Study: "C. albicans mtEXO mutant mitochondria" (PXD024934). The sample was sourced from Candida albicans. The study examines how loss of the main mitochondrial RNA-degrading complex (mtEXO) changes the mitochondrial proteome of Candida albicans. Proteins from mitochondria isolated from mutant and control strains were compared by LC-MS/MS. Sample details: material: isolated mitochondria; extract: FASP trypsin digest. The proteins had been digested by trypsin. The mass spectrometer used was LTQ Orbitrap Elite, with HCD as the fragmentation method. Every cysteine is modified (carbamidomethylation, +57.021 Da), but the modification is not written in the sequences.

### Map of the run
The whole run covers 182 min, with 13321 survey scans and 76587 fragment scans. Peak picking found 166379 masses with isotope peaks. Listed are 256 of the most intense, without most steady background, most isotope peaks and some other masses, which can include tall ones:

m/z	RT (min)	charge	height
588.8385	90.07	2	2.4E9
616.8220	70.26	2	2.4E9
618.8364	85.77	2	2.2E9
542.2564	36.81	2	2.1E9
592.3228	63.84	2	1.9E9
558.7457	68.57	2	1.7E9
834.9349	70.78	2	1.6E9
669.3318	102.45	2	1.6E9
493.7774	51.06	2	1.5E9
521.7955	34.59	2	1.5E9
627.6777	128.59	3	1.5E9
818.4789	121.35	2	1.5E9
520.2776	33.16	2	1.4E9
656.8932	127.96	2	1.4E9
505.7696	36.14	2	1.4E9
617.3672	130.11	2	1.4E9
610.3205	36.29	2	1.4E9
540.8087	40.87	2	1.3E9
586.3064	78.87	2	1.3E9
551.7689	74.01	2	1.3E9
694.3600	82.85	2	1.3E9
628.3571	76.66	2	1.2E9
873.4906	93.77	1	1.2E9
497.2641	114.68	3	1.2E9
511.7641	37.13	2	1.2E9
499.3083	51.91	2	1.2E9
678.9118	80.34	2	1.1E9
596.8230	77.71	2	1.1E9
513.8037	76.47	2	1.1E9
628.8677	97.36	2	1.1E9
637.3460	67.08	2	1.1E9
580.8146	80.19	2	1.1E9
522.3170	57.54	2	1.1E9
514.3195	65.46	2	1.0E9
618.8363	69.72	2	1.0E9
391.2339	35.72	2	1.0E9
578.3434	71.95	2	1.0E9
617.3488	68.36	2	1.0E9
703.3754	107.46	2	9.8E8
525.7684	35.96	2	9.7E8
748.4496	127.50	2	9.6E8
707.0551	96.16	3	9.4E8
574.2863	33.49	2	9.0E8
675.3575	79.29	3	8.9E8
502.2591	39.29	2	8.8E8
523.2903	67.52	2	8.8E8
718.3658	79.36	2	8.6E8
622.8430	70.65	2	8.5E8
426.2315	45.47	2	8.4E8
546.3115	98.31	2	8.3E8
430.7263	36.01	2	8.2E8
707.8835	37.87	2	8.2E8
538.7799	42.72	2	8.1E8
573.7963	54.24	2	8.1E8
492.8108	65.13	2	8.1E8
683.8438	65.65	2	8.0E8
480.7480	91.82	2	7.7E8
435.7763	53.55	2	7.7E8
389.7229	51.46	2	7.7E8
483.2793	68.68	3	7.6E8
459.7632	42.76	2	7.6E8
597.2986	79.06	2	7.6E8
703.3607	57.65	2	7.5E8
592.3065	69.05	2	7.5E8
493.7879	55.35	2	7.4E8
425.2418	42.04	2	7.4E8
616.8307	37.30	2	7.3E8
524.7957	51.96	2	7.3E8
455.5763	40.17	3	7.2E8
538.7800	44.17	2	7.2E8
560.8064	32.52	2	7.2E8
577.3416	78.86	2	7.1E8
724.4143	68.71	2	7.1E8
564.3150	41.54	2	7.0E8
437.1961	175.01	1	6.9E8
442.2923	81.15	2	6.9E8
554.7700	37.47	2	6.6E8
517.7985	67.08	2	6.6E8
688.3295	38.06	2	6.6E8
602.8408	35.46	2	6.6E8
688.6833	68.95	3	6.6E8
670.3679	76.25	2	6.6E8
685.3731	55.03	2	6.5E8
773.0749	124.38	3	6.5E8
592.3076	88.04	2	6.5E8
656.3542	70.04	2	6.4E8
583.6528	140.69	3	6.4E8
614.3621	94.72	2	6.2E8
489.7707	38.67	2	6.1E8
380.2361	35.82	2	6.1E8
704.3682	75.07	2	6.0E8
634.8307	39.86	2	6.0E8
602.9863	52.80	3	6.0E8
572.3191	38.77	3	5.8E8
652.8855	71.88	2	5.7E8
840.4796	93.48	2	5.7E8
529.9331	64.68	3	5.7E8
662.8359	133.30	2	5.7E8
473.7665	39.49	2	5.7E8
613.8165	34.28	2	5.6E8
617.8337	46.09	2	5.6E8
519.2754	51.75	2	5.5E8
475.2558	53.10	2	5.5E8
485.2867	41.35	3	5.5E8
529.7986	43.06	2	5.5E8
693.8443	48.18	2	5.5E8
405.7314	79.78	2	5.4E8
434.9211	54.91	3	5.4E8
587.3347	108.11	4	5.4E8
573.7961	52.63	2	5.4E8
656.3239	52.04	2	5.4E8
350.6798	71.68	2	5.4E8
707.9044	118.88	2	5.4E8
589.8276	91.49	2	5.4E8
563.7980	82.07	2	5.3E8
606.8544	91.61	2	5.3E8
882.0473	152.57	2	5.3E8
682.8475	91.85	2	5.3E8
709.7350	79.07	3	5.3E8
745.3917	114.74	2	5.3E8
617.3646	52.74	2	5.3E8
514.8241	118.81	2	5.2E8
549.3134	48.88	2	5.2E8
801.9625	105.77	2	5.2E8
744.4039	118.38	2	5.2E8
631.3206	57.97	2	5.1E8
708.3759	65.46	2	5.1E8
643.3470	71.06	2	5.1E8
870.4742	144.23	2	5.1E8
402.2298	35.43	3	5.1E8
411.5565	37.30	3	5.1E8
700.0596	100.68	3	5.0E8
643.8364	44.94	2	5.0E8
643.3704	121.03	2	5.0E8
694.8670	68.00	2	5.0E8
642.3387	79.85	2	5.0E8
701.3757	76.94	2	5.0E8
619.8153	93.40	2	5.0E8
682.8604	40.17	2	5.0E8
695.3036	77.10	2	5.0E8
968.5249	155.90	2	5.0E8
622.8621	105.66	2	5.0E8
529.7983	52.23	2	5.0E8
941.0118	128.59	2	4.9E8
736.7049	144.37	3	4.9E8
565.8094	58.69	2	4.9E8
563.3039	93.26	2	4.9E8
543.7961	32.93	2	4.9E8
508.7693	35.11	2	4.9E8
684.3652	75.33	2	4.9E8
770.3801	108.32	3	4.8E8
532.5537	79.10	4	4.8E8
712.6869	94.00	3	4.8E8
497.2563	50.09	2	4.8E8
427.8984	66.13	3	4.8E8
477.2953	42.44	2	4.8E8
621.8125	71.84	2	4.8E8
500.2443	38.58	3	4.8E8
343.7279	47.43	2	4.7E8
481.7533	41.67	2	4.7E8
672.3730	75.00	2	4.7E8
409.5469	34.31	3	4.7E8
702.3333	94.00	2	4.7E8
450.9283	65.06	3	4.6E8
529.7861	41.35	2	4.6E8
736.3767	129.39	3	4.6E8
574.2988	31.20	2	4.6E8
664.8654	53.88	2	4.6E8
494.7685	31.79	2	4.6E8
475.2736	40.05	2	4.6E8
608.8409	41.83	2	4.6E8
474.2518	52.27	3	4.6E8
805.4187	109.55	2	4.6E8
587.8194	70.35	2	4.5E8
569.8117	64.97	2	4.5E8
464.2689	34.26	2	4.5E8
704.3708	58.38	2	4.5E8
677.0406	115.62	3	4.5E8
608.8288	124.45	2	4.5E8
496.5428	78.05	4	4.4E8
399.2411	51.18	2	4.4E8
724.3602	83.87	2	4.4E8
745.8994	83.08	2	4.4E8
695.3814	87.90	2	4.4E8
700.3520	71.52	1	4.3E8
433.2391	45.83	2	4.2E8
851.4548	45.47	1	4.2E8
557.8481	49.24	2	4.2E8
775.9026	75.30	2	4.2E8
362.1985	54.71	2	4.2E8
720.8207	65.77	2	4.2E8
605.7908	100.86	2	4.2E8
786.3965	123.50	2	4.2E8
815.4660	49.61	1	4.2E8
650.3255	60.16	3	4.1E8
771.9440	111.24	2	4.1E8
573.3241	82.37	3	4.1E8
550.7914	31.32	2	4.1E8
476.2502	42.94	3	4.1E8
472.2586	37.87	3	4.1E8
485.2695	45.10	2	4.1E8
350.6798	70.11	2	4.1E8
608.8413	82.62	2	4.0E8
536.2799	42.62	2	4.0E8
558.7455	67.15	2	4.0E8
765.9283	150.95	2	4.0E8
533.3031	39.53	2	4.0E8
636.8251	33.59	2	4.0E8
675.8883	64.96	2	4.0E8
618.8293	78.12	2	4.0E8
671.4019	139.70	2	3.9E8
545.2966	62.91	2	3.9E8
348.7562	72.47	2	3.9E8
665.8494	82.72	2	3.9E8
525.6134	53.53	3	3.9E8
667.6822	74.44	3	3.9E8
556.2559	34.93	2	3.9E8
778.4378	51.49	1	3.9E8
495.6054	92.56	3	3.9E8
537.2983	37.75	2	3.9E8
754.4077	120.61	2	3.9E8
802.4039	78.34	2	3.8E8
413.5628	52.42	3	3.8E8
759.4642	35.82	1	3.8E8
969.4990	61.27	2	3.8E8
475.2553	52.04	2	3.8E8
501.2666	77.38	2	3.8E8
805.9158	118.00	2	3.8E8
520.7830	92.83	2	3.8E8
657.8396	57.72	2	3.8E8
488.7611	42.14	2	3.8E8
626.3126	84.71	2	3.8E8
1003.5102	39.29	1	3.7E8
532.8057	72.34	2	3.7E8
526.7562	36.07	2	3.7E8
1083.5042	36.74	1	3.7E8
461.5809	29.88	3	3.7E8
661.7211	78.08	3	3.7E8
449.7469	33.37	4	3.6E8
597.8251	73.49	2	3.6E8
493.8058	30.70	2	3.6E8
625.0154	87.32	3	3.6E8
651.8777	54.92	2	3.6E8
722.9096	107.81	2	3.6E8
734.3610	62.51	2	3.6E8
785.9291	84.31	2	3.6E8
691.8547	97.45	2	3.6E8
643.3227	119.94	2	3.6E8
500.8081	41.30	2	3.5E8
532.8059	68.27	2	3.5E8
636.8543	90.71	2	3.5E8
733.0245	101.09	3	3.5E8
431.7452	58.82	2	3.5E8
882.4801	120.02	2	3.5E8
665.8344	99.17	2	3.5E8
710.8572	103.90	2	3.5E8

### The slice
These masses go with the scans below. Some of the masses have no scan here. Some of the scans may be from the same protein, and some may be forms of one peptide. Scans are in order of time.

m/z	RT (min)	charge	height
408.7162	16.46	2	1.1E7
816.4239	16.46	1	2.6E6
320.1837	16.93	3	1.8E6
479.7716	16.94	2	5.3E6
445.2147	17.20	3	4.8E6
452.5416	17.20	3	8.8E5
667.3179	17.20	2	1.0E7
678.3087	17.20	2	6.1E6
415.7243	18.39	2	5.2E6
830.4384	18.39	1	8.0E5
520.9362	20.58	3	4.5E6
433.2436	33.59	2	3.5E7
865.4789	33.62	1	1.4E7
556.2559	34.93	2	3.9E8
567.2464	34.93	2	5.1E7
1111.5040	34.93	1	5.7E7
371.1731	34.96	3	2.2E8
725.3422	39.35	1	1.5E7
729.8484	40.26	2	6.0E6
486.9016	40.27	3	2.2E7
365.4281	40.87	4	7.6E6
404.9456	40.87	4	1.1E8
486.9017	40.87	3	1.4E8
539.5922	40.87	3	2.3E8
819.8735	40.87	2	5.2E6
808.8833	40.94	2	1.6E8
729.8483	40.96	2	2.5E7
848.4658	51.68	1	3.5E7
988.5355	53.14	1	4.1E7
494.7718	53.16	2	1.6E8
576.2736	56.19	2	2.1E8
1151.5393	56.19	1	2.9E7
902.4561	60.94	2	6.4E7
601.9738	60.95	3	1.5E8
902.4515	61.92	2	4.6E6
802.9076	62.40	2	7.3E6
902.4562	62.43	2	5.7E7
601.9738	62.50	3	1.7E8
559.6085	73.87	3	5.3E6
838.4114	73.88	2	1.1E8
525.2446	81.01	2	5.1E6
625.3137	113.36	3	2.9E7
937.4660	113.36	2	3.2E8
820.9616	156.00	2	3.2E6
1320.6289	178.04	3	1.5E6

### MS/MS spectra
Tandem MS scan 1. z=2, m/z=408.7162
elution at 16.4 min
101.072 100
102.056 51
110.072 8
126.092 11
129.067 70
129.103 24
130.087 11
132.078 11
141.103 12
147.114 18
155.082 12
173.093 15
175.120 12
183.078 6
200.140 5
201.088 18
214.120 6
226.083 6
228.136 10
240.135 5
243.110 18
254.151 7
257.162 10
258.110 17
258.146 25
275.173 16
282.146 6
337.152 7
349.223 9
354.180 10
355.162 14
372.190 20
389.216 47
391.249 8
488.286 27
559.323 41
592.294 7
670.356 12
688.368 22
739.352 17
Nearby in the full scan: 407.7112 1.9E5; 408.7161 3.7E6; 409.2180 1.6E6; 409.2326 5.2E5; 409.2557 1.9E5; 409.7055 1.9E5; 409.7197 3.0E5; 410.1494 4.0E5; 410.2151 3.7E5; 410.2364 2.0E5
Peak labels:
m/z 101.072: a2
m/z 102.056: imm(E)
m/z 129.067: b2
m/z 129.103: y1-18
m/z 130.087: y1-17
m/z 147.114: y1
m/z 173.093: internal AE-28
m/z 183.078: internal AE-18
m/z 201.088: internal AE
m/z 214.120: internal VN
m/z 243.110: internal NQ
m/z 257.162: y2-18
m/z 258.110: b3
m/z 258.146: y2-17
m/z 275.173: y2
m/z 372.190: y3-17
m/z 389.216: y3
m/z 488.286: y4
m/z 559.323: y5
m/z 670.356: y6-18
m/z 688.368: y6
Proposed sequence: GAEAVNQK
Posterior probability: 99%

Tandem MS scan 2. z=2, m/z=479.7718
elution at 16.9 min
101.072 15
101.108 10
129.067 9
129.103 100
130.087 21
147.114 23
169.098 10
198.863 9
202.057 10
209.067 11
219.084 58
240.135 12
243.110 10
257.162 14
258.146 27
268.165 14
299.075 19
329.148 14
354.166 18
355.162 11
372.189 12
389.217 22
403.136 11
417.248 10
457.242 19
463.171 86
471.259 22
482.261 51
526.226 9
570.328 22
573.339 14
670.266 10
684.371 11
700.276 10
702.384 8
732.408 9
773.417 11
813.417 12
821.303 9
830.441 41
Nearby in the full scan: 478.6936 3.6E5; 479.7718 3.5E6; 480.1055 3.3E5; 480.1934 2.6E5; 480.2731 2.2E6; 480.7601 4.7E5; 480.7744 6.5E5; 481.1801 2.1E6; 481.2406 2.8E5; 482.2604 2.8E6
Peak labels:
m/z 101.072: imm(Q)
m/z 101.108: a1
m/z 129.103: y1-18
m/z 130.087: y1-17
m/z 147.114: y1
m/z 169.098: b2-17
m/z 240.135: b3-17
m/z 257.162: b3
m/z 258.146: y2-17
m/z 329.148: internal GAEA
m/z 372.189: y3-17
m/z 389.217: y3
m/z 457.242: b5
m/z 471.259: parent-17(2+)
m/z 570.328: b6
m/z 573.339: y5
m/z 684.371: b7
m/z 702.384: y6
m/z 773.417: y7
m/z 813.417: y8-17
m/z 830.441: y8
Proposed sequence: KGAEAINQK
Posterior probability: 99%

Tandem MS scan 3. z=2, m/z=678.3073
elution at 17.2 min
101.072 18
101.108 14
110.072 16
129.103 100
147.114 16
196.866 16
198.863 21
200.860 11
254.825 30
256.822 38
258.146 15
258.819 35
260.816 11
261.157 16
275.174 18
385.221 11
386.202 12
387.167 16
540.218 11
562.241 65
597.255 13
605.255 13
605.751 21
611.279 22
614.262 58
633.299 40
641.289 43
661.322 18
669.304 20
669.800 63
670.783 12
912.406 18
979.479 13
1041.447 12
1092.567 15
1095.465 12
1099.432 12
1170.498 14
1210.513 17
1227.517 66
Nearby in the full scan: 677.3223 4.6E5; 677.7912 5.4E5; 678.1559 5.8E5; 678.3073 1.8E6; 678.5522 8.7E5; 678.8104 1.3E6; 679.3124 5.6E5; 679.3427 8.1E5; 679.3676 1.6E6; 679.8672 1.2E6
Peak labels:
m/z 101.072: imm(Q)
m/z 101.108: a1
m/z 129.103: y1-18
m/z 147.114: y1
m/z 261.157: y2
m/z 605.255: b11(2+)
m/z 605.751: y11-17(2+)
m/z 614.262: y11(2+)
m/z 669.304: parent-18(2+)
m/z 669.800: parent-17(2+)
m/z 912.406: y8
m/z 1041.447: y9
m/z 1095.465: b10
m/z 1170.498: y10
m/z 1227.517: y11
Proposed sequence: KGEESVEQGENK plus a sodium ion in place of a proton (+21.982 Da), site not determined
Posterior probability: 90%

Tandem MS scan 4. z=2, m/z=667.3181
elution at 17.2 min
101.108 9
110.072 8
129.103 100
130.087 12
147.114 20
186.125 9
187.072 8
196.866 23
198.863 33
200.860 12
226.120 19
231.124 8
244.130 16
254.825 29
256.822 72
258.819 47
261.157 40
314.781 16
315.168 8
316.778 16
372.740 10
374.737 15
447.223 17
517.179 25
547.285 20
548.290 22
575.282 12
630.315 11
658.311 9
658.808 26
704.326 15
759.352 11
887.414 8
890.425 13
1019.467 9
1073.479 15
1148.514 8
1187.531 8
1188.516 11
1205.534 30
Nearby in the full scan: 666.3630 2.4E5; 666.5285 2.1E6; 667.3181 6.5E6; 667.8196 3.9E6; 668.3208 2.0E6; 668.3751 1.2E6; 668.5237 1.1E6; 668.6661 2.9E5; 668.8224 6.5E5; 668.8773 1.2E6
Against scan 3, this peptide measures about 21.98 Da lighter. Shared peaks include scan 3's y1 and y2. Moved by the same mass: that scan's b10 to 1073.479, y8 to 890.425, y9 to 1019.467, y10 to 1148.514, y11 to 1205.534.
Peak labels:
m/z 101.108: a1
m/z 129.103: y1-18
m/z 130.087: y1-17
m/z 147.114: y1
m/z 186.125: b2
m/z 244.130: y2-17
m/z 261.157: y2
m/z 315.168: b3
m/z 447.223: y4
m/z 575.282: y5
m/z 630.315: b6
m/z 658.311: parent-18(2+)
m/z 658.808: parent-17(2+)
m/z 704.326: y6
m/z 759.352: b7
m/z 887.414: b8
m/z 890.425: y8
m/z 1019.467: y9
m/z 1073.479: b10
m/z 1148.514: y10
m/z 1187.531: b11
m/z 1188.516: y11-17
m/z 1205.534: y11
Proposed sequence: KGEESVEQGENK
Posterior probability: 99%

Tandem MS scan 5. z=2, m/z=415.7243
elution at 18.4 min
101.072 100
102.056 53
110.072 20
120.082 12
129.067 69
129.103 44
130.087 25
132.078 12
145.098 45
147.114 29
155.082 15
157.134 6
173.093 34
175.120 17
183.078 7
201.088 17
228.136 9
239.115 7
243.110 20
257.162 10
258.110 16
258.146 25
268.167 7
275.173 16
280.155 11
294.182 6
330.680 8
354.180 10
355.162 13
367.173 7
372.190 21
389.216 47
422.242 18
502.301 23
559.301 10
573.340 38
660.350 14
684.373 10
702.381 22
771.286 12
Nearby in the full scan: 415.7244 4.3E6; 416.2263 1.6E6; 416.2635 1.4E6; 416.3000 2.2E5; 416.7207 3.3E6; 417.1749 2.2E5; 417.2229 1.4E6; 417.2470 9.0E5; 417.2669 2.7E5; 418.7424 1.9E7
Compared with scan 2, the neutral mass is about 128.09 Da lighter. Recurring here: scan 2's y1, y3, y5 and y6. Moved by the same mass: that scan's b3 to 129.067 (b2 here).
Peak labels:
m/z 101.072: a2
m/z 102.056: imm(E)
m/z 129.067: b2
m/z 129.103: y1-18
m/z 130.087: y1-17
m/z 147.114: y1
m/z 173.093: internal AE-28
m/z 183.078: internal AE-18
m/z 201.088: internal AE
m/z 228.136: internal IN
m/z 243.110: internal NQ
m/z 257.162: y2-18
m/z 258.110: b3
m/z 258.146: y2-17
m/z 275.173: y2
m/z 372.190: y3-17
m/z 389.216: y3
m/z 502.301: y4
m/z 573.340: y5
m/z 684.373: y6-18
m/z 702.381: y6
Proposed sequence: GAEAINQK
Posterior probability: 99%

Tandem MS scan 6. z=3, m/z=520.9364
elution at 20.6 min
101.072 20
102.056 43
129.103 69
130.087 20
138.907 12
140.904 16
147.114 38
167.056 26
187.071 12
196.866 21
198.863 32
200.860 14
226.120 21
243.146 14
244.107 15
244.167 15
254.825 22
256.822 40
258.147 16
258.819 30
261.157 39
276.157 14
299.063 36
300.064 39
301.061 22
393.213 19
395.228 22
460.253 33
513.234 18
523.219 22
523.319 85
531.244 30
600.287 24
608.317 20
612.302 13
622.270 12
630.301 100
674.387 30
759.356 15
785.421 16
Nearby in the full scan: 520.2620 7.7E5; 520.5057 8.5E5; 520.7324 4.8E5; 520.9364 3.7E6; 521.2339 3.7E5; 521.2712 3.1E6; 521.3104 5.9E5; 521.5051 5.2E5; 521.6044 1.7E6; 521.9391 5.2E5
Compared with scan 4, this peptide measures about 227.17 Da heavier. The peaks in common include that scan's b7 and y1. Shifted by that mass: that scan's y4 to 674.387 (y6 here).
Peak labels:
m/z 101.072: imm(Q)
m/z 102.056: imm(E)
m/z 129.103: y1-18
m/z 130.087: y1-17
m/z 147.114: y1
m/z 393.213: y7-17(2+)
m/z 513.234: b5-18
m/z 531.244: b5
m/z 612.302: b6-18
m/z 674.387: y6
m/z 759.356: b7
m/z 785.421: y7-17
Proposed sequence: KGEESVEQGENKVK
Posterior probability: 90%

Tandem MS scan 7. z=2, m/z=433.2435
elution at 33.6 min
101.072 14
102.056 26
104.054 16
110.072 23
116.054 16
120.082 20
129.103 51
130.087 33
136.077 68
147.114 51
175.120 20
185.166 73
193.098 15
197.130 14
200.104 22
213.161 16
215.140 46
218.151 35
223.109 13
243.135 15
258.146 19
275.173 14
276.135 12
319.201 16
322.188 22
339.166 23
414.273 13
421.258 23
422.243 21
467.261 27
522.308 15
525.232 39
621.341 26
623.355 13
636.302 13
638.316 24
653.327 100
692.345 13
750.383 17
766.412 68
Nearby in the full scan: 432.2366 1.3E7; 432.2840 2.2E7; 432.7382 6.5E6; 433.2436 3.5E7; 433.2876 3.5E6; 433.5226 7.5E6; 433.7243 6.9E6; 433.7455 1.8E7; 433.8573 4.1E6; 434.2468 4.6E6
Peak labels:
m/z 101.072: imm(Q)
m/z 129.103: y1-18
m/z 130.087: y1-17
m/z 147.114: y1
m/z 185.166: a2
m/z 213.161: b2
m/z 258.146: y2-17
m/z 275.173: y2
m/z 636.302: y6-17
m/z 653.327: y6
m/z 766.412: y7
Proposed sequence: VLADGIQK with a sodium ion in place of a proton (+21.982 Da) (unlocalised)
Posterior probability: 90%

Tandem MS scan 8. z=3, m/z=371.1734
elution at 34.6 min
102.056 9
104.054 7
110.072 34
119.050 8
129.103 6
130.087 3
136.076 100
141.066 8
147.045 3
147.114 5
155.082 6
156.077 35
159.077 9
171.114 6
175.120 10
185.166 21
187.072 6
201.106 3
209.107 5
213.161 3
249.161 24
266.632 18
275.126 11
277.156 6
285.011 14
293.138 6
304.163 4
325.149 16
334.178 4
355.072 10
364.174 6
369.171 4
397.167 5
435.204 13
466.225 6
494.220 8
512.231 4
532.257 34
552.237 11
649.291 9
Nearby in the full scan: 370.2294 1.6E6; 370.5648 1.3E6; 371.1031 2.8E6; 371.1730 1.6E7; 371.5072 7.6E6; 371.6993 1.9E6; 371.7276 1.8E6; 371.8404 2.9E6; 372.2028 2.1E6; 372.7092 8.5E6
Peak labels:
m/z 102.056: imm(E)
m/z 104.054: imm(M)
m/z 110.072: imm(H)
m/z 136.076: imm(Y)
m/z 155.082: internal PG
m/z 156.077: y1
m/z 159.077: internal GE-28
m/z 171.114: internal LG
m/z 187.072: internal GE
m/z 249.161: a2
m/z 275.126: y2-18
m/z 277.156: b2
m/z 293.138: y2
m/z 325.149: y6(2+)
m/z 334.178: b3
m/z 364.174: y3
m/z 397.167: internal GMAH
m/z 494.220: internal PGMAH
m/z 552.237: y5
m/z 649.291: y6
Proposed sequence: YLGEPGMAHH
Posterior probability: 99%

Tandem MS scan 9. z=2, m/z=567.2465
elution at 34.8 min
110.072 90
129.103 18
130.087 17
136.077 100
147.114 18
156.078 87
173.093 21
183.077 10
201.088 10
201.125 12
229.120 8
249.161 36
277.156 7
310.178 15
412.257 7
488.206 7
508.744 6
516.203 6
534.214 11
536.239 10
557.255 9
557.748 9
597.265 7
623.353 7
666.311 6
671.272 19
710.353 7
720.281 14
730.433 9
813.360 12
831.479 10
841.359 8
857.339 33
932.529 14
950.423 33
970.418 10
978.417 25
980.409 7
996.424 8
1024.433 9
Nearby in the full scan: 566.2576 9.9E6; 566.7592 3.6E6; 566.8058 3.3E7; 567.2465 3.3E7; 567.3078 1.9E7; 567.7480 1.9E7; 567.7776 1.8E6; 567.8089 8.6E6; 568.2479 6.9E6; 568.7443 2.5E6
Peak labels:
m/z 110.072: imm(H)
m/z 136.077: imm(Y)
m/z 156.078: y1
m/z 249.161: a2
m/z 277.156: b2
m/z 813.360: a8
m/z 841.359: b8
m/z 857.339: y8
m/z 950.423: a9
m/z 970.418: y9
m/z 978.417: b9
Proposed sequence: YLGEPGMAHH + a sodium ion in place of a proton (+21.982 Da) (site open)
Posterior probability: 30%

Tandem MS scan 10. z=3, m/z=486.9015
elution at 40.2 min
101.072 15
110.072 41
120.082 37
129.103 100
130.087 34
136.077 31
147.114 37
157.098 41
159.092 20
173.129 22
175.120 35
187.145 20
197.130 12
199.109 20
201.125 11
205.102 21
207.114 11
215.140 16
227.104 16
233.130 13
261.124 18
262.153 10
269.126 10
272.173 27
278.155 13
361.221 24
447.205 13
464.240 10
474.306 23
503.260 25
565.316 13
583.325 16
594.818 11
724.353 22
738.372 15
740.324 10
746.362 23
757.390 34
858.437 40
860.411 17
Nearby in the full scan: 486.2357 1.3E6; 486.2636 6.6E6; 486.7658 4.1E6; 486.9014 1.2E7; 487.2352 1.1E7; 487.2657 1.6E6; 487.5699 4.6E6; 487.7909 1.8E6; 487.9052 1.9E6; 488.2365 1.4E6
Peak labels:
m/z 101.072: imm(Q)
m/z 110.072: imm(H)
m/z 129.103: y1-18
m/z 130.087: y1-17
m/z 136.077: imm(Y)
m/z 147.114: y1
m/z 159.092: imm(W)
m/z 199.109: a2
m/z 227.104: b2
m/z 278.155: y2
m/z 447.205: y3-17
m/z 464.240: y3
m/z 724.353: y5
Proposed sequence: PEQDHKPYWMK
Posterior probability: 99%

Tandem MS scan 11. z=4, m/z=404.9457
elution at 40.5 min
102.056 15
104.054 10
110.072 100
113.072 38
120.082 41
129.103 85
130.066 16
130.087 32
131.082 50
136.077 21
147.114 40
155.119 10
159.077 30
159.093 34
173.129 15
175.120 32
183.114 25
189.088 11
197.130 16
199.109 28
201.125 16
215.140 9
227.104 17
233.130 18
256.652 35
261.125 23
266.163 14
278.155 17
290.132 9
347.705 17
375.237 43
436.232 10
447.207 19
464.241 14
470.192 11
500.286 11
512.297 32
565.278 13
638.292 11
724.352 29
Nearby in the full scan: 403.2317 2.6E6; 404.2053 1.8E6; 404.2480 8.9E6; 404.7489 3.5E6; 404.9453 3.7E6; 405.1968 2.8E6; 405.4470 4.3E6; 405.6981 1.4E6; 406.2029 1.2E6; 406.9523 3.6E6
Relative to scan 10, the neutral mass is about 158.07 Da heavier. Recurring here: scan 10's y1, y2 and y5.
Peak labels:
m/z 102.056: imm(E)
m/z 104.054: imm(M)
m/z 110.072: imm(H)
m/z 129.103: y1-18
m/z 130.087: y1-17
m/z 131.082: a2
m/z 136.077: imm(Y)
m/z 147.114: y1
m/z 159.077: b2
m/z 159.093: imm(W)
m/z 199.109: internal TP
m/z 227.104: internal PE
m/z 261.125: y2-17
m/z 266.163: internal HK
m/z 278.155: y2
m/z 447.207: b8(2+)
m/z 470.192: internal PEQD
m/z 724.352: y5
Proposed sequence: GTPEQDHKPYWMK
Posterior probability: 90%

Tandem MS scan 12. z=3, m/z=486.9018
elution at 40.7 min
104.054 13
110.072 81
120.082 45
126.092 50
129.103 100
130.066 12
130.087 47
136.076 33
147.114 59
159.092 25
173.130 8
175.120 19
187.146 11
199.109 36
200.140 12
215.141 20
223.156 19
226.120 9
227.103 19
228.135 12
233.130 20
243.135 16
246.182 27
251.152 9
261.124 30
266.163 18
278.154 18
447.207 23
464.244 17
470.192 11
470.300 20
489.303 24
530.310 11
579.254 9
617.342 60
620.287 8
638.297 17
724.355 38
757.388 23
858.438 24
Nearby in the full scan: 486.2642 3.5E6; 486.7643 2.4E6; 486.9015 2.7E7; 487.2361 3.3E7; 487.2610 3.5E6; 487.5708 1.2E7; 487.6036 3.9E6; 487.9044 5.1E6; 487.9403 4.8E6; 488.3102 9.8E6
Same precursor as scan 10. The peaks in common include that scan's b2, y1, y2, y3 and y5.
Peak labels:
m/z 104.054: imm(M)
m/z 110.072: imm(H)
m/z 129.103: y1-18
m/z 130.087: y1-17
m/z 136.076: imm(Y)
m/z 147.114: y1
m/z 159.092: imm(W)
m/z 199.109: a2
m/z 227.103: b2
m/z 261.124: y2-17
m/z 266.163: internal HK
m/z 278.154: y2
m/z 447.207: y3-17
m/z 464.244: y3
m/z 470.192: b4
m/z 724.355: y5
Proposed sequence: PEQDHKPYWMK
Posterior probability: 99%

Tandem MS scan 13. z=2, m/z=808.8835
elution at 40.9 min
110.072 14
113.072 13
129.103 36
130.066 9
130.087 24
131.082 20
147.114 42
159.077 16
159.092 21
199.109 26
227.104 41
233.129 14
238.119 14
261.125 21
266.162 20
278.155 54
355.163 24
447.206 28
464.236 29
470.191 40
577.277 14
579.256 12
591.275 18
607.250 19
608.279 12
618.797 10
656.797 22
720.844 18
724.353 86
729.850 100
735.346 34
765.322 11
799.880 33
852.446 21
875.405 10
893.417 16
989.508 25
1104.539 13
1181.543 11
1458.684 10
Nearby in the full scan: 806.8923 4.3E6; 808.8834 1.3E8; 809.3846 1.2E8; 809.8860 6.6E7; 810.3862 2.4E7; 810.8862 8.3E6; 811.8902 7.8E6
The same neutral mass as scan 11, in a different charge state and at about the same time. Recurring here: scan 11's b2, y1, y2 and y5.
Peak labels:
m/z 110.072: imm(H)
m/z 129.103: y1-18
m/z 130.087: y1-17
m/z 131.082: a2
m/z 147.114: y1
m/z 159.077: b2
m/z 159.092: imm(W)
m/z 199.109: internal TP
m/z 227.104: internal PE
m/z 238.119: b3-18
m/z 261.125: y2-17
m/z 266.162: internal HK
m/z 278.155: y2
m/z 355.163: internal PEQ
m/z 447.206: internal PYW
m/z 464.236: y3
m/z 470.191: internal PEQD
m/z 607.250: internal PEQDH
m/z 720.844: y11-18(2+)
m/z 724.353: y5
m/z 729.850: y11(2+)
m/z 735.346: internal PEQDHK
m/z 765.322: b7
m/z 799.880: parent-18(2+)
m/z 852.446: y6
m/z 875.405: b8-18
m/z 893.417: b8
m/z 989.508: y7
m/z 1104.539: y8
m/z 1458.684: y11
Proposed sequence: GTPEQDHKPYWMK
Posterior probability: 99%

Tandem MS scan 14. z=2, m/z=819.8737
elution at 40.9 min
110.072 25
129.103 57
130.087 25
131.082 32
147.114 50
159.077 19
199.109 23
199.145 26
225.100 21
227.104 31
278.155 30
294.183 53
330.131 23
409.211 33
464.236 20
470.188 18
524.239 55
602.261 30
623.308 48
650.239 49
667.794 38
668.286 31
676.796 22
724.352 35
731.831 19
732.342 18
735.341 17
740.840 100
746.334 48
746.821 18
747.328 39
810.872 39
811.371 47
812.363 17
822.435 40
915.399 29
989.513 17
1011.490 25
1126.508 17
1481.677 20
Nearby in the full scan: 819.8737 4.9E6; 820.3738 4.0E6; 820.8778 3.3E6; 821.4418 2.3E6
Against scan 11, this peptide measures about 21.98 Da heavier. The peaks in common include scan 11's b2, y1, y2 and y5.
Peak labels:
m/z 110.072: imm(H)
m/z 129.103: y1-18
m/z 130.087: y1-17
m/z 131.082: a2
m/z 147.114: y1
m/z 159.077: b2
m/z 199.109: internal TP
m/z 227.104: internal PE
m/z 278.155: y2
m/z 464.236: y3
m/z 650.239: b6
m/z 724.352: y5
m/z 731.831: y11-18(2+)
m/z 740.840: y11(2+)
m/z 746.821: b12(2+)
m/z 810.872: parent-18(2+)
m/z 811.371: parent-17(2+)
m/z 915.399: b8
m/z 989.513: y7
m/z 1126.508: y8
Proposed sequence: GTPEQDHKPYWMK with a sodium ion in place of a proton (+21.982 Da) (unlocalised)
Posterior probability: 90%

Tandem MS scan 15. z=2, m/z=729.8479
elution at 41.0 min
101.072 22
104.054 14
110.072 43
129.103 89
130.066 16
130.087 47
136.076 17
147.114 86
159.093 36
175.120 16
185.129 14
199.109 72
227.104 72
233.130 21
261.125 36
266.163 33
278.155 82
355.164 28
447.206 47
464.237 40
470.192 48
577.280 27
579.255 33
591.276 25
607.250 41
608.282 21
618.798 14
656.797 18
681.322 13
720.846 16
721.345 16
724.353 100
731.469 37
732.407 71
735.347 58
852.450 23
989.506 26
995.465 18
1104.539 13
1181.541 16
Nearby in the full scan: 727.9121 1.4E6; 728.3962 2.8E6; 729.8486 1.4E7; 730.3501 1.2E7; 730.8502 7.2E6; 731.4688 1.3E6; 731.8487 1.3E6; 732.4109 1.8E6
Same neutral mass as scan 10, in a different charge state. Shared peaks include that scan's b2, y1, y2, y3 and y5.
Peak labels:
m/z 101.072: imm(Q)
m/z 104.054: imm(M)
m/z 110.072: imm(H)
m/z 129.103: y1-18
m/z 130.087: y1-17
m/z 136.076: imm(Y)
m/z 147.114: y1
m/z 159.093: imm(W)
m/z 199.109: a2
m/z 227.104: b2
m/z 261.125: y2-17
m/z 266.163: internal HK
m/z 278.155: y2
m/z 355.164: b3
m/z 447.206: y3-17
m/z 464.237: y3
m/z 470.192: b4
m/z 579.255: a5
m/z 591.276: b9(2+)
m/z 607.250: b5
m/z 608.282: y9-17(2+)
m/z 656.797: b10(2+)
m/z 681.322: y10(2+)
m/z 720.846: parent-18(2+)
m/z 721.345: parent-18(2+) M+1
m/z 724.353: y5
m/z 735.347: b6
m/z 852.450: y6
m/z 989.506: y7
m/z 995.465: b8
m/z 1104.539: y8
m/z 1181.541: b9
Proposed sequence: PEQDHKPYWMK
Posterior probability: 99%

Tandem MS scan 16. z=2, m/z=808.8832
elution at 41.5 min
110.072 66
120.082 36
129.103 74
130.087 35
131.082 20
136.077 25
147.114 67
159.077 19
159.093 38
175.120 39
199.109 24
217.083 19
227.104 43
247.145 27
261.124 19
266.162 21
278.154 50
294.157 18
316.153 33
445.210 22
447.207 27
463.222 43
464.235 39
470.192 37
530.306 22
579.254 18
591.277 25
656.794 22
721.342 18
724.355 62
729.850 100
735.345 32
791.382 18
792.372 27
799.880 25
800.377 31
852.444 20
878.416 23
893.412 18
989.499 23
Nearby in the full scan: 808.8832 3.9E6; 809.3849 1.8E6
The same precursor as scan 13. Shared peaks include scan 13's b8, y1, y2, y3, y5, y6, y7 and y11(2+).
Peak labels:
m/z 110.072: imm(H)
m/z 129.103: y1-18
m/z 130.087: y1-17
m/z 131.082: a2
m/z 136.077: imm(Y)
m/z 147.114: y1
m/z 159.077: b2
m/z 159.093: imm(W)
m/z 199.109: internal TP
m/z 227.104: internal PE
m/z 261.124: y2-17
m/z 266.162: internal HK
m/z 278.154: y2
m/z 447.207: b8(2+)
m/z 464.235: y3
m/z 470.192: internal PEQD
m/z 721.342: y11-17(2+)
m/z 724.355: y5
m/z 729.850: y11(2+)
m/z 735.345: internal PEQDHK
m/z 799.880: parent-18(2+)
m/z 800.377: parent-17(2+)
m/z 852.444: y6
m/z 893.412: b8
m/z 989.499: y7
Proposed sequence: GTPEQDHKPYWMK
Posterior probability: 99%

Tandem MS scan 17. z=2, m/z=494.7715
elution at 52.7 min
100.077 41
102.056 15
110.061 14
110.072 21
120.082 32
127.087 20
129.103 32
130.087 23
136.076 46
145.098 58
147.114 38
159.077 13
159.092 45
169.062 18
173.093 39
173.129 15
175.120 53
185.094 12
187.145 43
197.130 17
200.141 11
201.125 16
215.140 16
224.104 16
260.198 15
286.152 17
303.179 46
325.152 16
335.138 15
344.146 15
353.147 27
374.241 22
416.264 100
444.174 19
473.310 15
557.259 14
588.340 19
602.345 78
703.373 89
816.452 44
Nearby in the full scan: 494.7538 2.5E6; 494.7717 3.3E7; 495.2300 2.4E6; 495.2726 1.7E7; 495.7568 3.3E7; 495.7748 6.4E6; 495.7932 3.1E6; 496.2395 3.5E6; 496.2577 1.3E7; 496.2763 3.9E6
Peak labels:
m/z 129.103: y1-18
m/z 130.087: y1-17
m/z 145.098: a2
m/z 147.114: y1
m/z 173.093: b2
m/z 260.198: y2
m/z 344.146: internal LDD
m/z 374.241: y3
m/z 444.174: internal DDVN
m/z 473.310: y4
m/z 588.340: y5
m/z 703.373: y6
m/z 816.452: y7
Proposed sequence: ATLDDVNIK
Posterior probability: 99%

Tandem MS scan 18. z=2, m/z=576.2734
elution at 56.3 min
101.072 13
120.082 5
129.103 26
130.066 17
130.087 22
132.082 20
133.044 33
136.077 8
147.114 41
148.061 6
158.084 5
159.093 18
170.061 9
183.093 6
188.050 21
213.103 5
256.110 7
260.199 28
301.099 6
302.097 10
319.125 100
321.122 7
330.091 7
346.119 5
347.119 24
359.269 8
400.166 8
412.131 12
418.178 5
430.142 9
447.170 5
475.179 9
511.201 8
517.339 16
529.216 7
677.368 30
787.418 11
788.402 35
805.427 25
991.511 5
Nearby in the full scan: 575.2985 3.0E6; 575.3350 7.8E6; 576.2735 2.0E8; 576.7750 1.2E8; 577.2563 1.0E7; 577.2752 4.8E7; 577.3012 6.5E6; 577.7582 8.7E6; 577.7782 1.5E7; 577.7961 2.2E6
Peak labels:
m/z 101.072: imm(Q)
m/z 129.103: y1-18
m/z 130.087: y1-17
m/z 133.044: a1
m/z 147.114: y1
m/z 159.093: imm(W)
m/z 260.199: y2
m/z 319.125: a2
m/z 346.119: internal QCG
m/z 347.119: b2
m/z 359.269: y3
m/z 418.178: internal CGTV
m/z 447.170: internal QCGT
m/z 475.179: b3
m/z 517.339: y5
m/z 677.368: y6
m/z 787.418: y7-18
m/z 788.402: y7-17
m/z 805.427: y7
m/z 991.511: y8
Proposed sequence: CWQCGTVLK
Posterior probability: 99%

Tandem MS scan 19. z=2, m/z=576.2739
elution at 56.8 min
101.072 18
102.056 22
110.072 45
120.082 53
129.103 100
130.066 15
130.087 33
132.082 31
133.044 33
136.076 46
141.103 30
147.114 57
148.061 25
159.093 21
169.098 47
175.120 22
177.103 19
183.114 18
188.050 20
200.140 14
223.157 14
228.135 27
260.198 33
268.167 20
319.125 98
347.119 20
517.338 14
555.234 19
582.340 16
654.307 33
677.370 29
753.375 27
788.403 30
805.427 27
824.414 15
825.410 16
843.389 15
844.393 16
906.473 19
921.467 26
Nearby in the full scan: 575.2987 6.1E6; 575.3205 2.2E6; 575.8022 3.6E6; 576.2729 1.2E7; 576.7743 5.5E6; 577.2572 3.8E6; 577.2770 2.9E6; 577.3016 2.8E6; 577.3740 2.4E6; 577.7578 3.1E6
The same precursor as scan 18. Recurring here: scan 18's b2, y1, y2, y5, y6 and y7.
Peak labels:
m/z 101.072: imm(Q)
m/z 129.103: y1-18
m/z 130.087: y1-17
m/z 133.044: a1
m/z 147.114: y1
m/z 159.093: imm(W)
m/z 260.198: y2
m/z 319.125: a2
m/z 347.119: b2
m/z 517.338: y5
m/z 677.370: y6
m/z 788.403: y7-17
m/z 805.427: y7
Proposed sequence: CWQCGTVLK
Posterior probability: 99%
Probable second peptide in the scan: LNPAVVYCGR [z=2] - y1 175.120, b2 228.135, y4 555.234, y5 654.307, y6 753.375, y7 824.414, y8 921.467

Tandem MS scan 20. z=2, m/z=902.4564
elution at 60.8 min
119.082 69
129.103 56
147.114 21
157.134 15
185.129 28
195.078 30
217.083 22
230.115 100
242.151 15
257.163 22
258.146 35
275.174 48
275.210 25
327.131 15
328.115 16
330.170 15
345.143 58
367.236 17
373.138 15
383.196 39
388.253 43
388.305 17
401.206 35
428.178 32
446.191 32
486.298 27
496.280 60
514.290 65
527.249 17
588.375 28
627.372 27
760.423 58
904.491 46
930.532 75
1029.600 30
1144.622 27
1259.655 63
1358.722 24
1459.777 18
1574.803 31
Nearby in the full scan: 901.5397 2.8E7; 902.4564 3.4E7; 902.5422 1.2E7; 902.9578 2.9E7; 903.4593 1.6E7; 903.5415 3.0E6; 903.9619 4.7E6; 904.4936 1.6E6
Peak labels:
m/z 129.103: y1-18
m/z 147.114: y1
m/z 217.083: internal DT
m/z 230.115: b2
m/z 242.151: internal IGA
m/z 275.210: y2
m/z 327.131: b3-18
m/z 328.115: b3-17
m/z 345.143: b3
m/z 373.138: internal GAED
m/z 428.178: b4-18
m/z 446.191: b4
m/z 486.298: y4-17
m/z 527.249: b5-18
m/z 760.423: y7
m/z 930.532: y9
m/z 1029.600: y10
m/z 1144.622: y11
m/z 1259.655: y12
m/z 1358.722: y13
m/z 1459.777: y14
m/z 1574.803: y15
Proposed sequence: TQDTVDDVGIGAEDIKK
Posterior probability: 99%

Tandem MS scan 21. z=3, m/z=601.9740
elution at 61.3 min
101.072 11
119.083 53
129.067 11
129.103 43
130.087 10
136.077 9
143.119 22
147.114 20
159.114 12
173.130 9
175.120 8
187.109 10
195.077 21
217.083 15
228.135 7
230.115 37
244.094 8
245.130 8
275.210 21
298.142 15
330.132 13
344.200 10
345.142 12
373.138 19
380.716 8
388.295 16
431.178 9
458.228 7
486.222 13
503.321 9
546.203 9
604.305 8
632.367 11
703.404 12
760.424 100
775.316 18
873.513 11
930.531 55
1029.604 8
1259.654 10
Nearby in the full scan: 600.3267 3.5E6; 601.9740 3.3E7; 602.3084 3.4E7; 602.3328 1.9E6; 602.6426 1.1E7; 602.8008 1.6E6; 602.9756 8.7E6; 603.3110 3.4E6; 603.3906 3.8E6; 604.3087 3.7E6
Same neutral mass as scan 20, at another charge and at about the same time. Recurring here: scan 20's b2, b3, y1, y2, y7, y9, y10 and y12.
Peak labels:
m/z 101.072: imm(Q)
m/z 129.067: internal GA
m/z 129.103: y1-18
m/z 130.087: y1-17
m/z 147.114: y1
m/z 217.083: internal DT
m/z 228.135: internal GIG
m/z 230.115: b2
m/z 244.094: internal QD
m/z 275.210: y2
m/z 330.132: internal VDD
m/z 345.142: b3
m/z 373.138: internal GAED
m/z 380.716: y7(2+)
m/z 388.295: y3
m/z 431.178: internal DTVD
m/z 503.321: y4
m/z 632.367: y5
m/z 703.404: y6
m/z 760.424: y7
m/z 775.316: b7
m/z 873.513: y8
m/z 930.531: y9
m/z 1029.604: y10
m/z 1259.654: y12
Proposed sequence: TQDTVDDVGIGAEDIKK
Posterior probability: 99%

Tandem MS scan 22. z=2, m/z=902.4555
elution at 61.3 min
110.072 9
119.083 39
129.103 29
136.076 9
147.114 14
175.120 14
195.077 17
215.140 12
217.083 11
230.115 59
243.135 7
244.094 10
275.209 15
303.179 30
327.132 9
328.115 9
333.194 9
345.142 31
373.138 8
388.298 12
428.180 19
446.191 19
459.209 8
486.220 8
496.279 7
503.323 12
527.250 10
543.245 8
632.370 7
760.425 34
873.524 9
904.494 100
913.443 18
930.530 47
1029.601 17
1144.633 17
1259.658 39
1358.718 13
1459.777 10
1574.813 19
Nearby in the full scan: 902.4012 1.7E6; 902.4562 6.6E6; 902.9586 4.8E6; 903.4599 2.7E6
Same precursor as scan 20. Recurring here: scan 20's y7, y9, y10, y11, y12, y13, y14 and y15.
Peak labels:
m/z 129.103: y1-18
m/z 147.114: y1
m/z 217.083: internal DT
m/z 230.115: b2
m/z 244.094: internal QD
m/z 275.209: y2
m/z 327.132: b3-18
m/z 328.115: b3-17
m/z 345.142: b3
m/z 373.138: internal GAED
m/z 388.298: y3
m/z 428.180: b4-18
m/z 446.191: b4
m/z 503.323: y4
m/z 527.250: b5-18
m/z 632.370: y5
m/z 760.425: y7
m/z 930.530: y9
m/z 1029.601: y10
m/z 1144.633: y11
m/z 1259.658: y12
m/z 1358.718: y13
m/z 1459.777: y14
m/z 1574.813: y15
Proposed sequence: TQDTVDDVGIGAEDIKK
Posterior probability: 99%

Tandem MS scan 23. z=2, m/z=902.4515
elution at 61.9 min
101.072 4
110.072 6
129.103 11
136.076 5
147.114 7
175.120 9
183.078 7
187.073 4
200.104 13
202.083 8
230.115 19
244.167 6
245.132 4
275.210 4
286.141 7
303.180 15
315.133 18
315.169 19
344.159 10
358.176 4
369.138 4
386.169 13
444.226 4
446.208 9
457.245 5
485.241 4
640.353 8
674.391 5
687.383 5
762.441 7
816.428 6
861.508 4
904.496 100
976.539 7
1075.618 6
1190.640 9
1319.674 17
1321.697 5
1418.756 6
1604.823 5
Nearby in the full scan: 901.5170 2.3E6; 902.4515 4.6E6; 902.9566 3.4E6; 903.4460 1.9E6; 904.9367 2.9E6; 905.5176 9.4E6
Peak labels:
m/z 101.072: imm(Q)
m/z 129.103: y1-18
m/z 147.114: y1
m/z 183.078: b2-17
m/z 200.104: b2
m/z 275.210: y2
m/z 286.141: internal DAV
m/z 315.133: b3
m/z 358.176: a4
m/z 369.138: b4-17
m/z 386.169: b4
m/z 457.245: a5
m/z 485.241: b5
m/z 762.441: y7
m/z 861.508: y8
m/z 976.539: y9
m/z 1075.618: y10
m/z 1190.640: y11
m/z 1319.674: y12
m/z 1418.756: y13
m/z 1604.823: y15
Proposed sequence: AQDAVEDVDVSAESIKK
Posterior probability: 90%

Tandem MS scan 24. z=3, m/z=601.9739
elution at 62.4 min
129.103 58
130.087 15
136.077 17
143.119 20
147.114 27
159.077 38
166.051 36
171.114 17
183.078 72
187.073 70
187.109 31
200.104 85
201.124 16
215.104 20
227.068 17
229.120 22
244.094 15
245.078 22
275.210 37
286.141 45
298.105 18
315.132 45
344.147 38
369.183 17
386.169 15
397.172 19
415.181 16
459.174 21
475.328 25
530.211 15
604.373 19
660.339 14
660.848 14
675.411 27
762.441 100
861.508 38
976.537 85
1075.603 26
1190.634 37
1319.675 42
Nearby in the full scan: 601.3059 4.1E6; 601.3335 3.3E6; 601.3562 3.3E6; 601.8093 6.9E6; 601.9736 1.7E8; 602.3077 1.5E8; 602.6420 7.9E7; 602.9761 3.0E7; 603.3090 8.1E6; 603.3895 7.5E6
The same neutral mass as scan 23, at another charge and at about the same time. The peaks in common include that scan's y1, y2, y7, y8, y9, y10, y11 and y12.
Peak labels:
m/z 129.103: y1-18
m/z 130.087: y1-17
m/z 143.119: internal AV-28
m/z 147.114: y1
m/z 159.077: internal SA
m/z 171.114: internal AV
m/z 183.078: b2-17
m/z 187.073: internal DA
m/z 187.109: internal VS
m/z 200.104: b2
m/z 201.124: internal SI
m/z 215.104: internal DV
m/z 227.068: internal ED-18
m/z 229.120: internal VE
m/z 244.094: internal QD
m/z 245.078: internal ED
m/z 275.210: y2
m/z 286.141: internal DAV
m/z 298.105: b3-17
m/z 315.132: b3
m/z 344.147: internal VED
m/z 386.169: b4
m/z 459.174: internal EDVD
m/z 475.328: y4
m/z 604.373: y5
m/z 660.339: y12(2+)
m/z 675.411: y6
m/z 762.441: y7
m/z 861.508: y8
m/z 976.537: y9
m/z 1075.603: y10
m/z 1190.634: y11
m/z 1319.675: y12
Proposed sequence: AQDAVEDVDVSAESIKK
Posterior probability: 99%

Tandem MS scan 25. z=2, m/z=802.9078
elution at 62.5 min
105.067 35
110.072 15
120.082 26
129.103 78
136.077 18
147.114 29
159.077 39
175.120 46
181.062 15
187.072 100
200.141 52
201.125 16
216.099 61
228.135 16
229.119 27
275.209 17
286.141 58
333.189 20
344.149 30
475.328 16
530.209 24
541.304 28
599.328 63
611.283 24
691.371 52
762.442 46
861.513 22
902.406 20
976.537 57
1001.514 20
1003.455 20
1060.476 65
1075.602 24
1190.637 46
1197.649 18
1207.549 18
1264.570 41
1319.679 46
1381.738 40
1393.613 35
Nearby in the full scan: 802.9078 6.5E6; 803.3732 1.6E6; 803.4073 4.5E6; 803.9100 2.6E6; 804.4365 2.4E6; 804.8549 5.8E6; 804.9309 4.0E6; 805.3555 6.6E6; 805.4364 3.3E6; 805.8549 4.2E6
Against scan 23, the neutral mass is about 199.09 Da lighter. Recurring here: scan 23's y1, y2, y7, y8, y9, y10, y11 and y12.
Peak labels:
m/z 129.103: y1-18
m/z 147.114: y1
m/z 159.077: a2
m/z 187.072: b2
m/z 275.209: y2
m/z 286.141: b3
m/z 344.149: internal VED
m/z 475.328: y4
m/z 530.209: b5
m/z 762.442: y7
m/z 861.513: y8
m/z 976.537: y9
m/z 1075.602: y10
m/z 1190.637: y11
m/z 1319.679: y12
Proposed sequence: DAVEDVDVSAESIKK
Posterior probability: 99%

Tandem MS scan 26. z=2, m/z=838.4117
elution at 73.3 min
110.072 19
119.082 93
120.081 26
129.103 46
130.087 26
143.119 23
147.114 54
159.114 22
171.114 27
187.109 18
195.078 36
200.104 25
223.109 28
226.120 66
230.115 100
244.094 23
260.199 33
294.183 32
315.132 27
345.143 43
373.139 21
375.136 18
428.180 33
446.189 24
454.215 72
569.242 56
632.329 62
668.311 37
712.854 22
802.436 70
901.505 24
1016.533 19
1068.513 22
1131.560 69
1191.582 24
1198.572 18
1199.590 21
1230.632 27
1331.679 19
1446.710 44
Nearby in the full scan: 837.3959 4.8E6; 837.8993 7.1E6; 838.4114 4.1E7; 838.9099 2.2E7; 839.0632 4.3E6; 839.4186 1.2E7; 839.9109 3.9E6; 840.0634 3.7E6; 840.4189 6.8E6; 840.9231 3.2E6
Against scan 22, the neutral mass is about 128.09 Da lighter. Recurring here: scan 22's b2, b3, b4 and y1. Moved by the same mass: scan 22's y7 to 632.329 (y6 here), y9 to 802.436 (y8 here), y10 to 901.505 (y9 here), y11 to 1016.533 (y10 here), y12 to 1131.560 (y11 here).
Peak labels:
m/z 129.103: y1-18
m/z 130.087: y1-17
m/z 143.119: internal GI-28
m/z 147.114: y1
m/z 171.114: internal GI
m/z 230.115: b2
m/z 244.094: internal QD
m/z 260.199: y2
m/z 345.143: b3
m/z 373.139: internal GAED
m/z 428.180: b4-18
m/z 446.189: b4
m/z 632.329: y6
m/z 802.436: y8
m/z 901.505: y9
m/z 1016.533: y10
m/z 1131.560: y11
m/z 1230.632: y12
m/z 1331.679: y13
m/z 1446.710: y14
Proposed sequence: TQDTVDDVGIGAEDIK
Posterior probability: 99%

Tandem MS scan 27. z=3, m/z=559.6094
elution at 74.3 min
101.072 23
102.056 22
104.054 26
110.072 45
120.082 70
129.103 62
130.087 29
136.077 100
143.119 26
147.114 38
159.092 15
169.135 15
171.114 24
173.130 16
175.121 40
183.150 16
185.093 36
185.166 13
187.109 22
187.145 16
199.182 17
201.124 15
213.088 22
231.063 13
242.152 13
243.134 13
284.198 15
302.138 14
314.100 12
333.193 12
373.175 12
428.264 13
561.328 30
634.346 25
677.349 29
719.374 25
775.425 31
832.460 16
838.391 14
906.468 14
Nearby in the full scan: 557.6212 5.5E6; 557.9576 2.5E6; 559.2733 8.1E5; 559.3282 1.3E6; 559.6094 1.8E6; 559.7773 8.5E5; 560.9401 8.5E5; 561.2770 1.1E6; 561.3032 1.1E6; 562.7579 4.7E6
Peak labels:
m/z 101.072: imm(Q)
m/z 102.056: imm(E)
m/z 129.103: y1-18
m/z 130.087: y1-17
m/z 147.114: y1
m/z 634.346: y6
Proposed sequence: AQDAVEDVDVSAESIK via the M+1 peak
Posterior probability: 55%

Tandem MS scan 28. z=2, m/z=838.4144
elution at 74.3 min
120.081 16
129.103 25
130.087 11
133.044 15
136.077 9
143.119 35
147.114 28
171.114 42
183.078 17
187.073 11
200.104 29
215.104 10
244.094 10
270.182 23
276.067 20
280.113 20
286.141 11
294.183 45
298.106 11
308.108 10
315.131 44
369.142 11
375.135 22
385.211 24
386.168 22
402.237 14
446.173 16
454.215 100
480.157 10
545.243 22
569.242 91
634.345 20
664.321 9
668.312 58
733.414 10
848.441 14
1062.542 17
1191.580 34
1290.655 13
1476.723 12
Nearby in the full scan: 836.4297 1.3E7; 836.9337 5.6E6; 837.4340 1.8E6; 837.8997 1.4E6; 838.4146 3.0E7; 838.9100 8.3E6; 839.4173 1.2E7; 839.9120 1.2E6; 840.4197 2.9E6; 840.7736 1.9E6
Against scan 23, the neutral mass is about 128.07 Da lighter. The peaks in common include that scan's b2, b3, b4 and y1. Moved by the same mass: scan 23's y11 to 1062.542 (y10 here), y12 to 1191.580 (y11 here), y13 to 1290.655 (y12 here), y15 to 1476.723 (y14 here).
Peak labels:
m/z 129.103: y1-18
m/z 130.087: y1-17
m/z 147.114: y1
m/z 183.078: b2-17
m/z 200.104: b2
m/z 286.141: internal DAV
m/z 298.106: b3-17
m/z 315.131: b3
m/z 369.142: b4-17
m/z 386.168: b4
m/z 634.345: y6
m/z 733.414: y7
m/z 848.441: y8
m/z 1062.542: y10
m/z 1191.580: y11
m/z 1290.655: y12
m/z 1476.723: y14
Proposed sequence: AQDAVEDVDVSAESIK
Posterior probability: 90%

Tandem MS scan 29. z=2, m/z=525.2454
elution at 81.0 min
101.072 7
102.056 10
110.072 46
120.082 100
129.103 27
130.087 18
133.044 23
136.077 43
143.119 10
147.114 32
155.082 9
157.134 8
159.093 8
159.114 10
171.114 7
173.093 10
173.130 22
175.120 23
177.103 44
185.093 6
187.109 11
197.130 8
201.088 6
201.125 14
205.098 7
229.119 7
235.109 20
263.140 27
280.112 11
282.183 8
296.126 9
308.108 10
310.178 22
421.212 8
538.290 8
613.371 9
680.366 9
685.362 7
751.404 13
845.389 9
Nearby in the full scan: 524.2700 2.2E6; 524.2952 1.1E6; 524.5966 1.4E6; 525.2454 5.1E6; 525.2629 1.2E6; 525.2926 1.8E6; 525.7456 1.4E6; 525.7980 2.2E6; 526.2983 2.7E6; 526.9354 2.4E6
Peak labels:
m/z 102.056: imm(E)
m/z 120.082: imm(F)
m/z 129.103: y1-18
m/z 130.087: y1-17
m/z 133.044: imm(C(cam))
m/z 136.077: imm(Y)
m/z 147.114: y1
m/z 177.103: a2
m/z 201.125: internal VE-28
m/z 205.098: b2
m/z 229.119: internal VE
m/z 280.112: internal FC-28
m/z 308.108: internal FC
m/z 310.178: y2
m/z 421.212: y3-18
m/z 538.290: y4
m/z 685.362: y5
m/z 845.389: y6
Proposed sequence: GFCFVEYK
Posterior probability: 99%

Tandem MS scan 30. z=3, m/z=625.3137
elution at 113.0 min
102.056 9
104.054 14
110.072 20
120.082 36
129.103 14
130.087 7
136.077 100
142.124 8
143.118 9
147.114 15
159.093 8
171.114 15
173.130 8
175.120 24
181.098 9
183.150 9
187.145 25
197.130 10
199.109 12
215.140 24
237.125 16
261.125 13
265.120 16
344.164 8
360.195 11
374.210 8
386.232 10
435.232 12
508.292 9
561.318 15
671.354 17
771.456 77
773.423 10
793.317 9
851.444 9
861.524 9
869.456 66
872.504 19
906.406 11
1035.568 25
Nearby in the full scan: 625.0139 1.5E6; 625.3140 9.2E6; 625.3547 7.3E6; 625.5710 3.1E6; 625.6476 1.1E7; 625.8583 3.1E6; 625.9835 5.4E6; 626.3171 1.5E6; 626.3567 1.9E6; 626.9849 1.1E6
Peak labels:
m/z 104.054: imm(M)
m/z 136.077: imm(Y)
m/z 175.120: y1
m/z 374.210: internal PYL
m/z 435.232: y7(2+)
m/z 508.292: y4
m/z 671.354: y5
m/z 793.317: b7
m/z 851.444: y7-18
m/z 869.456: y7
m/z 906.406: b8
Proposed sequence: GTMQDPYLVPTYIGYR
Posterior probability: 90%

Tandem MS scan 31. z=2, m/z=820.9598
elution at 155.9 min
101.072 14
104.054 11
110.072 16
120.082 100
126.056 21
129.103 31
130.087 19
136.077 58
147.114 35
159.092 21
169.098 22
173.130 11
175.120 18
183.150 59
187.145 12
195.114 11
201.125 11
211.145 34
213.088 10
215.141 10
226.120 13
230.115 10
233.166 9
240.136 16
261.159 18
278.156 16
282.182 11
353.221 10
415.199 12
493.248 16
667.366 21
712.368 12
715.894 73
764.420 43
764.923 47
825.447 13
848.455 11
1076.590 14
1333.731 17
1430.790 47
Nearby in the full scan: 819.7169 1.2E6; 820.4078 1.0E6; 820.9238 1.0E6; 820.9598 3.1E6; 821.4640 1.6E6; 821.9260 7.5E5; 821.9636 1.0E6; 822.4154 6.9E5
Peak labels:
m/z 101.072: imm(Q)
m/z 104.054: imm(M)
m/z 120.082: imm(F)
m/z 129.103: y1-18
m/z 130.087: y1-17
m/z 147.114: y1
m/z 173.130: internal LS-28
m/z 183.150: a2
m/z 195.114: internal PP
m/z 201.125: internal LS
m/z 211.145: b2
m/z 226.120: internal PQ
m/z 233.166: internal FI-28
m/z 261.159: internal FI
m/z 278.156: y2
m/z 493.248: y4
m/z 667.366: y11(2+)
m/z 712.368: internal PPQFIE
m/z 715.894: y12(2+)
m/z 764.420: y13(2+)
m/z 764.923: y13(2+) M+1
m/z 848.455: y7
m/z 1333.731: y11
m/z 1430.790: y12
Proposed sequence: IPPPQFIELLSQMK
Posterior probability: 99%

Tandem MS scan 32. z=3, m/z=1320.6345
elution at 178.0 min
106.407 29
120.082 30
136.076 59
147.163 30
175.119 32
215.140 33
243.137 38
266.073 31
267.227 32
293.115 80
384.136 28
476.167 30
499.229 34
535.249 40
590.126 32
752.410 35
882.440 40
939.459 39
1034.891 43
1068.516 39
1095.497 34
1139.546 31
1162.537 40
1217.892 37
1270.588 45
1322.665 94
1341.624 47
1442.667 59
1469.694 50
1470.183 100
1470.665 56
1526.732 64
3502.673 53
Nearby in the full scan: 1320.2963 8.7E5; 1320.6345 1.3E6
Peak labels: none made
Proposed sequence: no reliable match

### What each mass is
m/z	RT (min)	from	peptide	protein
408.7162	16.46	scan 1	GAEAVNQK	Hinge domain of cleavage stimulation factor subunit 2 family protein (A0A8H6BVK0)
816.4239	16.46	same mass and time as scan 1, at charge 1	GAEAVNQK	Hinge domain of cleavage stimulation factor subunit 2 family protein (A0A8H6BVK0)
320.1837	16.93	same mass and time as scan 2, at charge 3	KGAEAINQK	Hinge domain of cleavage stimulation factor subunit 2 family protein (A0A8H6BVK0)
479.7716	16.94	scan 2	KGAEAINQK	Hinge domain of cleavage stimulation factor subunit 2 family protein (A0A8H6BVK0)
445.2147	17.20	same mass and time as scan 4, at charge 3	KGEESVEQGENK	Hinge domain of cleavage stimulation factor subunit 2 family protein (A0A8H6BVK0)
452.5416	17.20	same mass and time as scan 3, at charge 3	KGEESVEQGENK with a sodium ion in place of a proton (+21.982 Da); the site is not settled	Hinge domain of cleavage stimulation factor subunit 2 family protein (A0A8H6BVK0)
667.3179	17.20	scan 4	KGEESVEQGENK	Hinge domain of cleavage stimulation factor subunit 2 family protein (A0A8H6BVK0)
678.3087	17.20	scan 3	KGEESVEQGENK + a sodium ion in place of a proton (+21.982 Da) (site open)	Hinge domain of cleavage stimulation factor subunit 2 family protein (A0A8H6BVK0)
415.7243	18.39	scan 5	GAEAINQK	Hinge domain of cleavage stimulation factor subunit 2 family protein (A0A8H6BVK0)
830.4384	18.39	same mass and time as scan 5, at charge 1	GAEAINQK	Hinge domain of cleavage stimulation factor subunit 2 family protein (A0A8H6BVK0)
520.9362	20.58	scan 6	KGEESVEQGENKVK	Hinge domain of cleavage stimulation factor subunit 2 family protein (A0A8H6BVK0)
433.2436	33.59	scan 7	VLADGIQK, carrying a sodium ion in place of a proton (+21.982 Da) at an undetermined site	Hinge domain of cleavage stimulation factor subunit 2 family protein (A0A8H6BVK0)
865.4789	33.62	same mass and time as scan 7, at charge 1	VLADGIQK and a sodium ion in place of a proton (+21.982 Da), position not fixed by the fragments	Hinge domain of cleavage stimulation factor subunit 2 family protein (A0A8H6BVK0)
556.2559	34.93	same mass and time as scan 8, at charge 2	YLGEPGMAHH	COX4
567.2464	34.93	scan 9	YLGEPGMAHH and a sodium ion in place of a proton (+21.982 Da), position not fixed by the fragments (only a guess)	COX4, if the peptide is right
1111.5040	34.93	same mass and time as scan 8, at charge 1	YLGEPGMAHH	COX4
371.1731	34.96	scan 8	YLGEPGMAHH	COX4
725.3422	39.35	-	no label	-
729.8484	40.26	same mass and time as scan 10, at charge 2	PEQDHKPYWMK	COX4
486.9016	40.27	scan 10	PEQDHKPYWMK	COX4
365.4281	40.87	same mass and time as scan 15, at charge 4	PEQDHKPYWMK	COX4
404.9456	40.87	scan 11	GTPEQDHKPYWMK	COX4
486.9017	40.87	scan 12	PEQDHKPYWMK	COX4
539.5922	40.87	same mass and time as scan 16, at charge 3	GTPEQDHKPYWMK	COX4
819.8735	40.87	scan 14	GTPEQDHKPYWMK with a sodium ion in place of a proton (+21.982 Da); the site is not settled	COX4
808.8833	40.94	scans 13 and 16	GTPEQDHKPYWMK	COX4
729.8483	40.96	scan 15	PEQDHKPYWMK	COX4
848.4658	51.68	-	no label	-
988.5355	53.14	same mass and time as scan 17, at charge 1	ATLDDVNIK	Hinge domain of cleavage stimulation factor subunit 2 family protein (A0A8H6BVK0)
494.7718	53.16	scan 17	ATLDDVNIK	Hinge domain of cleavage stimulation factor subunit 2 family protein (A0A8H6BVK0)
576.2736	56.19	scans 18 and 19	CWQCGTVLK	COX4
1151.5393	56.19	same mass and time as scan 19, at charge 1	CWQCGTVLK	COX4
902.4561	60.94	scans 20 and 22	TQDTVDDVGIGAEDIKK	Hinge domain of cleavage stimulation factor subunit 2 family protein (A0A8H6BVK0)
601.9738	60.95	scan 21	TQDTVDDVGIGAEDIKK	Hinge domain of cleavage stimulation factor subunit 2 family protein (A0A8H6BVK0)
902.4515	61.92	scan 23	AQDAVEDVDVSAESIKK	Hinge domain of cleavage stimulation factor subunit 2 family protein (A0A8H6BVK0)
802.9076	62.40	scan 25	DAVEDVDVSAESIKK	Hinge domain of cleavage stimulation factor subunit 2 family protein (A0A8H6BVK0)
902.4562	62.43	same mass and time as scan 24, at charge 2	AQDAVEDVDVSAESIKK	Hinge domain of cleavage stimulation factor subunit 2 family protein (A0A8H6BVK0)
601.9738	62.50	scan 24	AQDAVEDVDVSAESIKK	Hinge domain of cleavage stimulation factor subunit 2 family protein (A0A8H6BVK0)
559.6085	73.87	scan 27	AQDAVEDVDVSAESIK via the M+1 peak (uncertain)	Hinge domain of cleavage stimulation factor subunit 2 family protein (A0A8H6BVK0), if the peptide is right
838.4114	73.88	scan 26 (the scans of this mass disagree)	TQDTVDDVGIGAEDIK	Hinge domain of cleavage stimulation factor subunit 2 family protein (A0A8H6BVK0)
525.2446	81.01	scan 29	GFCFVEYK	Hinge domain of cleavage stimulation factor subunit 2 family protein (A0A8H6BVK0)
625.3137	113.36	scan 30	GTMQDPYLVPTYIGYR	COX4
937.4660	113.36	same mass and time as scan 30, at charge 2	GTMQDPYLVPTYIGYR	COX4
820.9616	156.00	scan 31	IPPPQFIELLSQMK	Hinge domain of cleavage stimulation factor subunit 2 family protein (A0A8H6BVK0)
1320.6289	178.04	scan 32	no label	-

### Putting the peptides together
- Scans 1, 2, 3, 4, 5, 6, 7, 17, 20, 21, 22, 23, 24, 25, 26, 28, 29 and 31: 14 peptides of Hinge domain of cleavage stimulation factor subunit 2 family protein (FOB64_003970, A0A8H6BVK0). These scans cover residues 49-56, 178-191, 370-392, 396-428 and 440-464 of its 589 residues. Scan 27 may belong here too.
- Scans 8, 10, 11, 12, 13, 14, 15, 16, 18, 19 and 30: 5 peptides of Cytochrome c oxidase subunit 4, mitochondrial (COX4, Q5ALV5). These scans cover residues 95-110, 116-128, 137-145 and 148-157 of its 157 residues. Scan 9 may belong here too.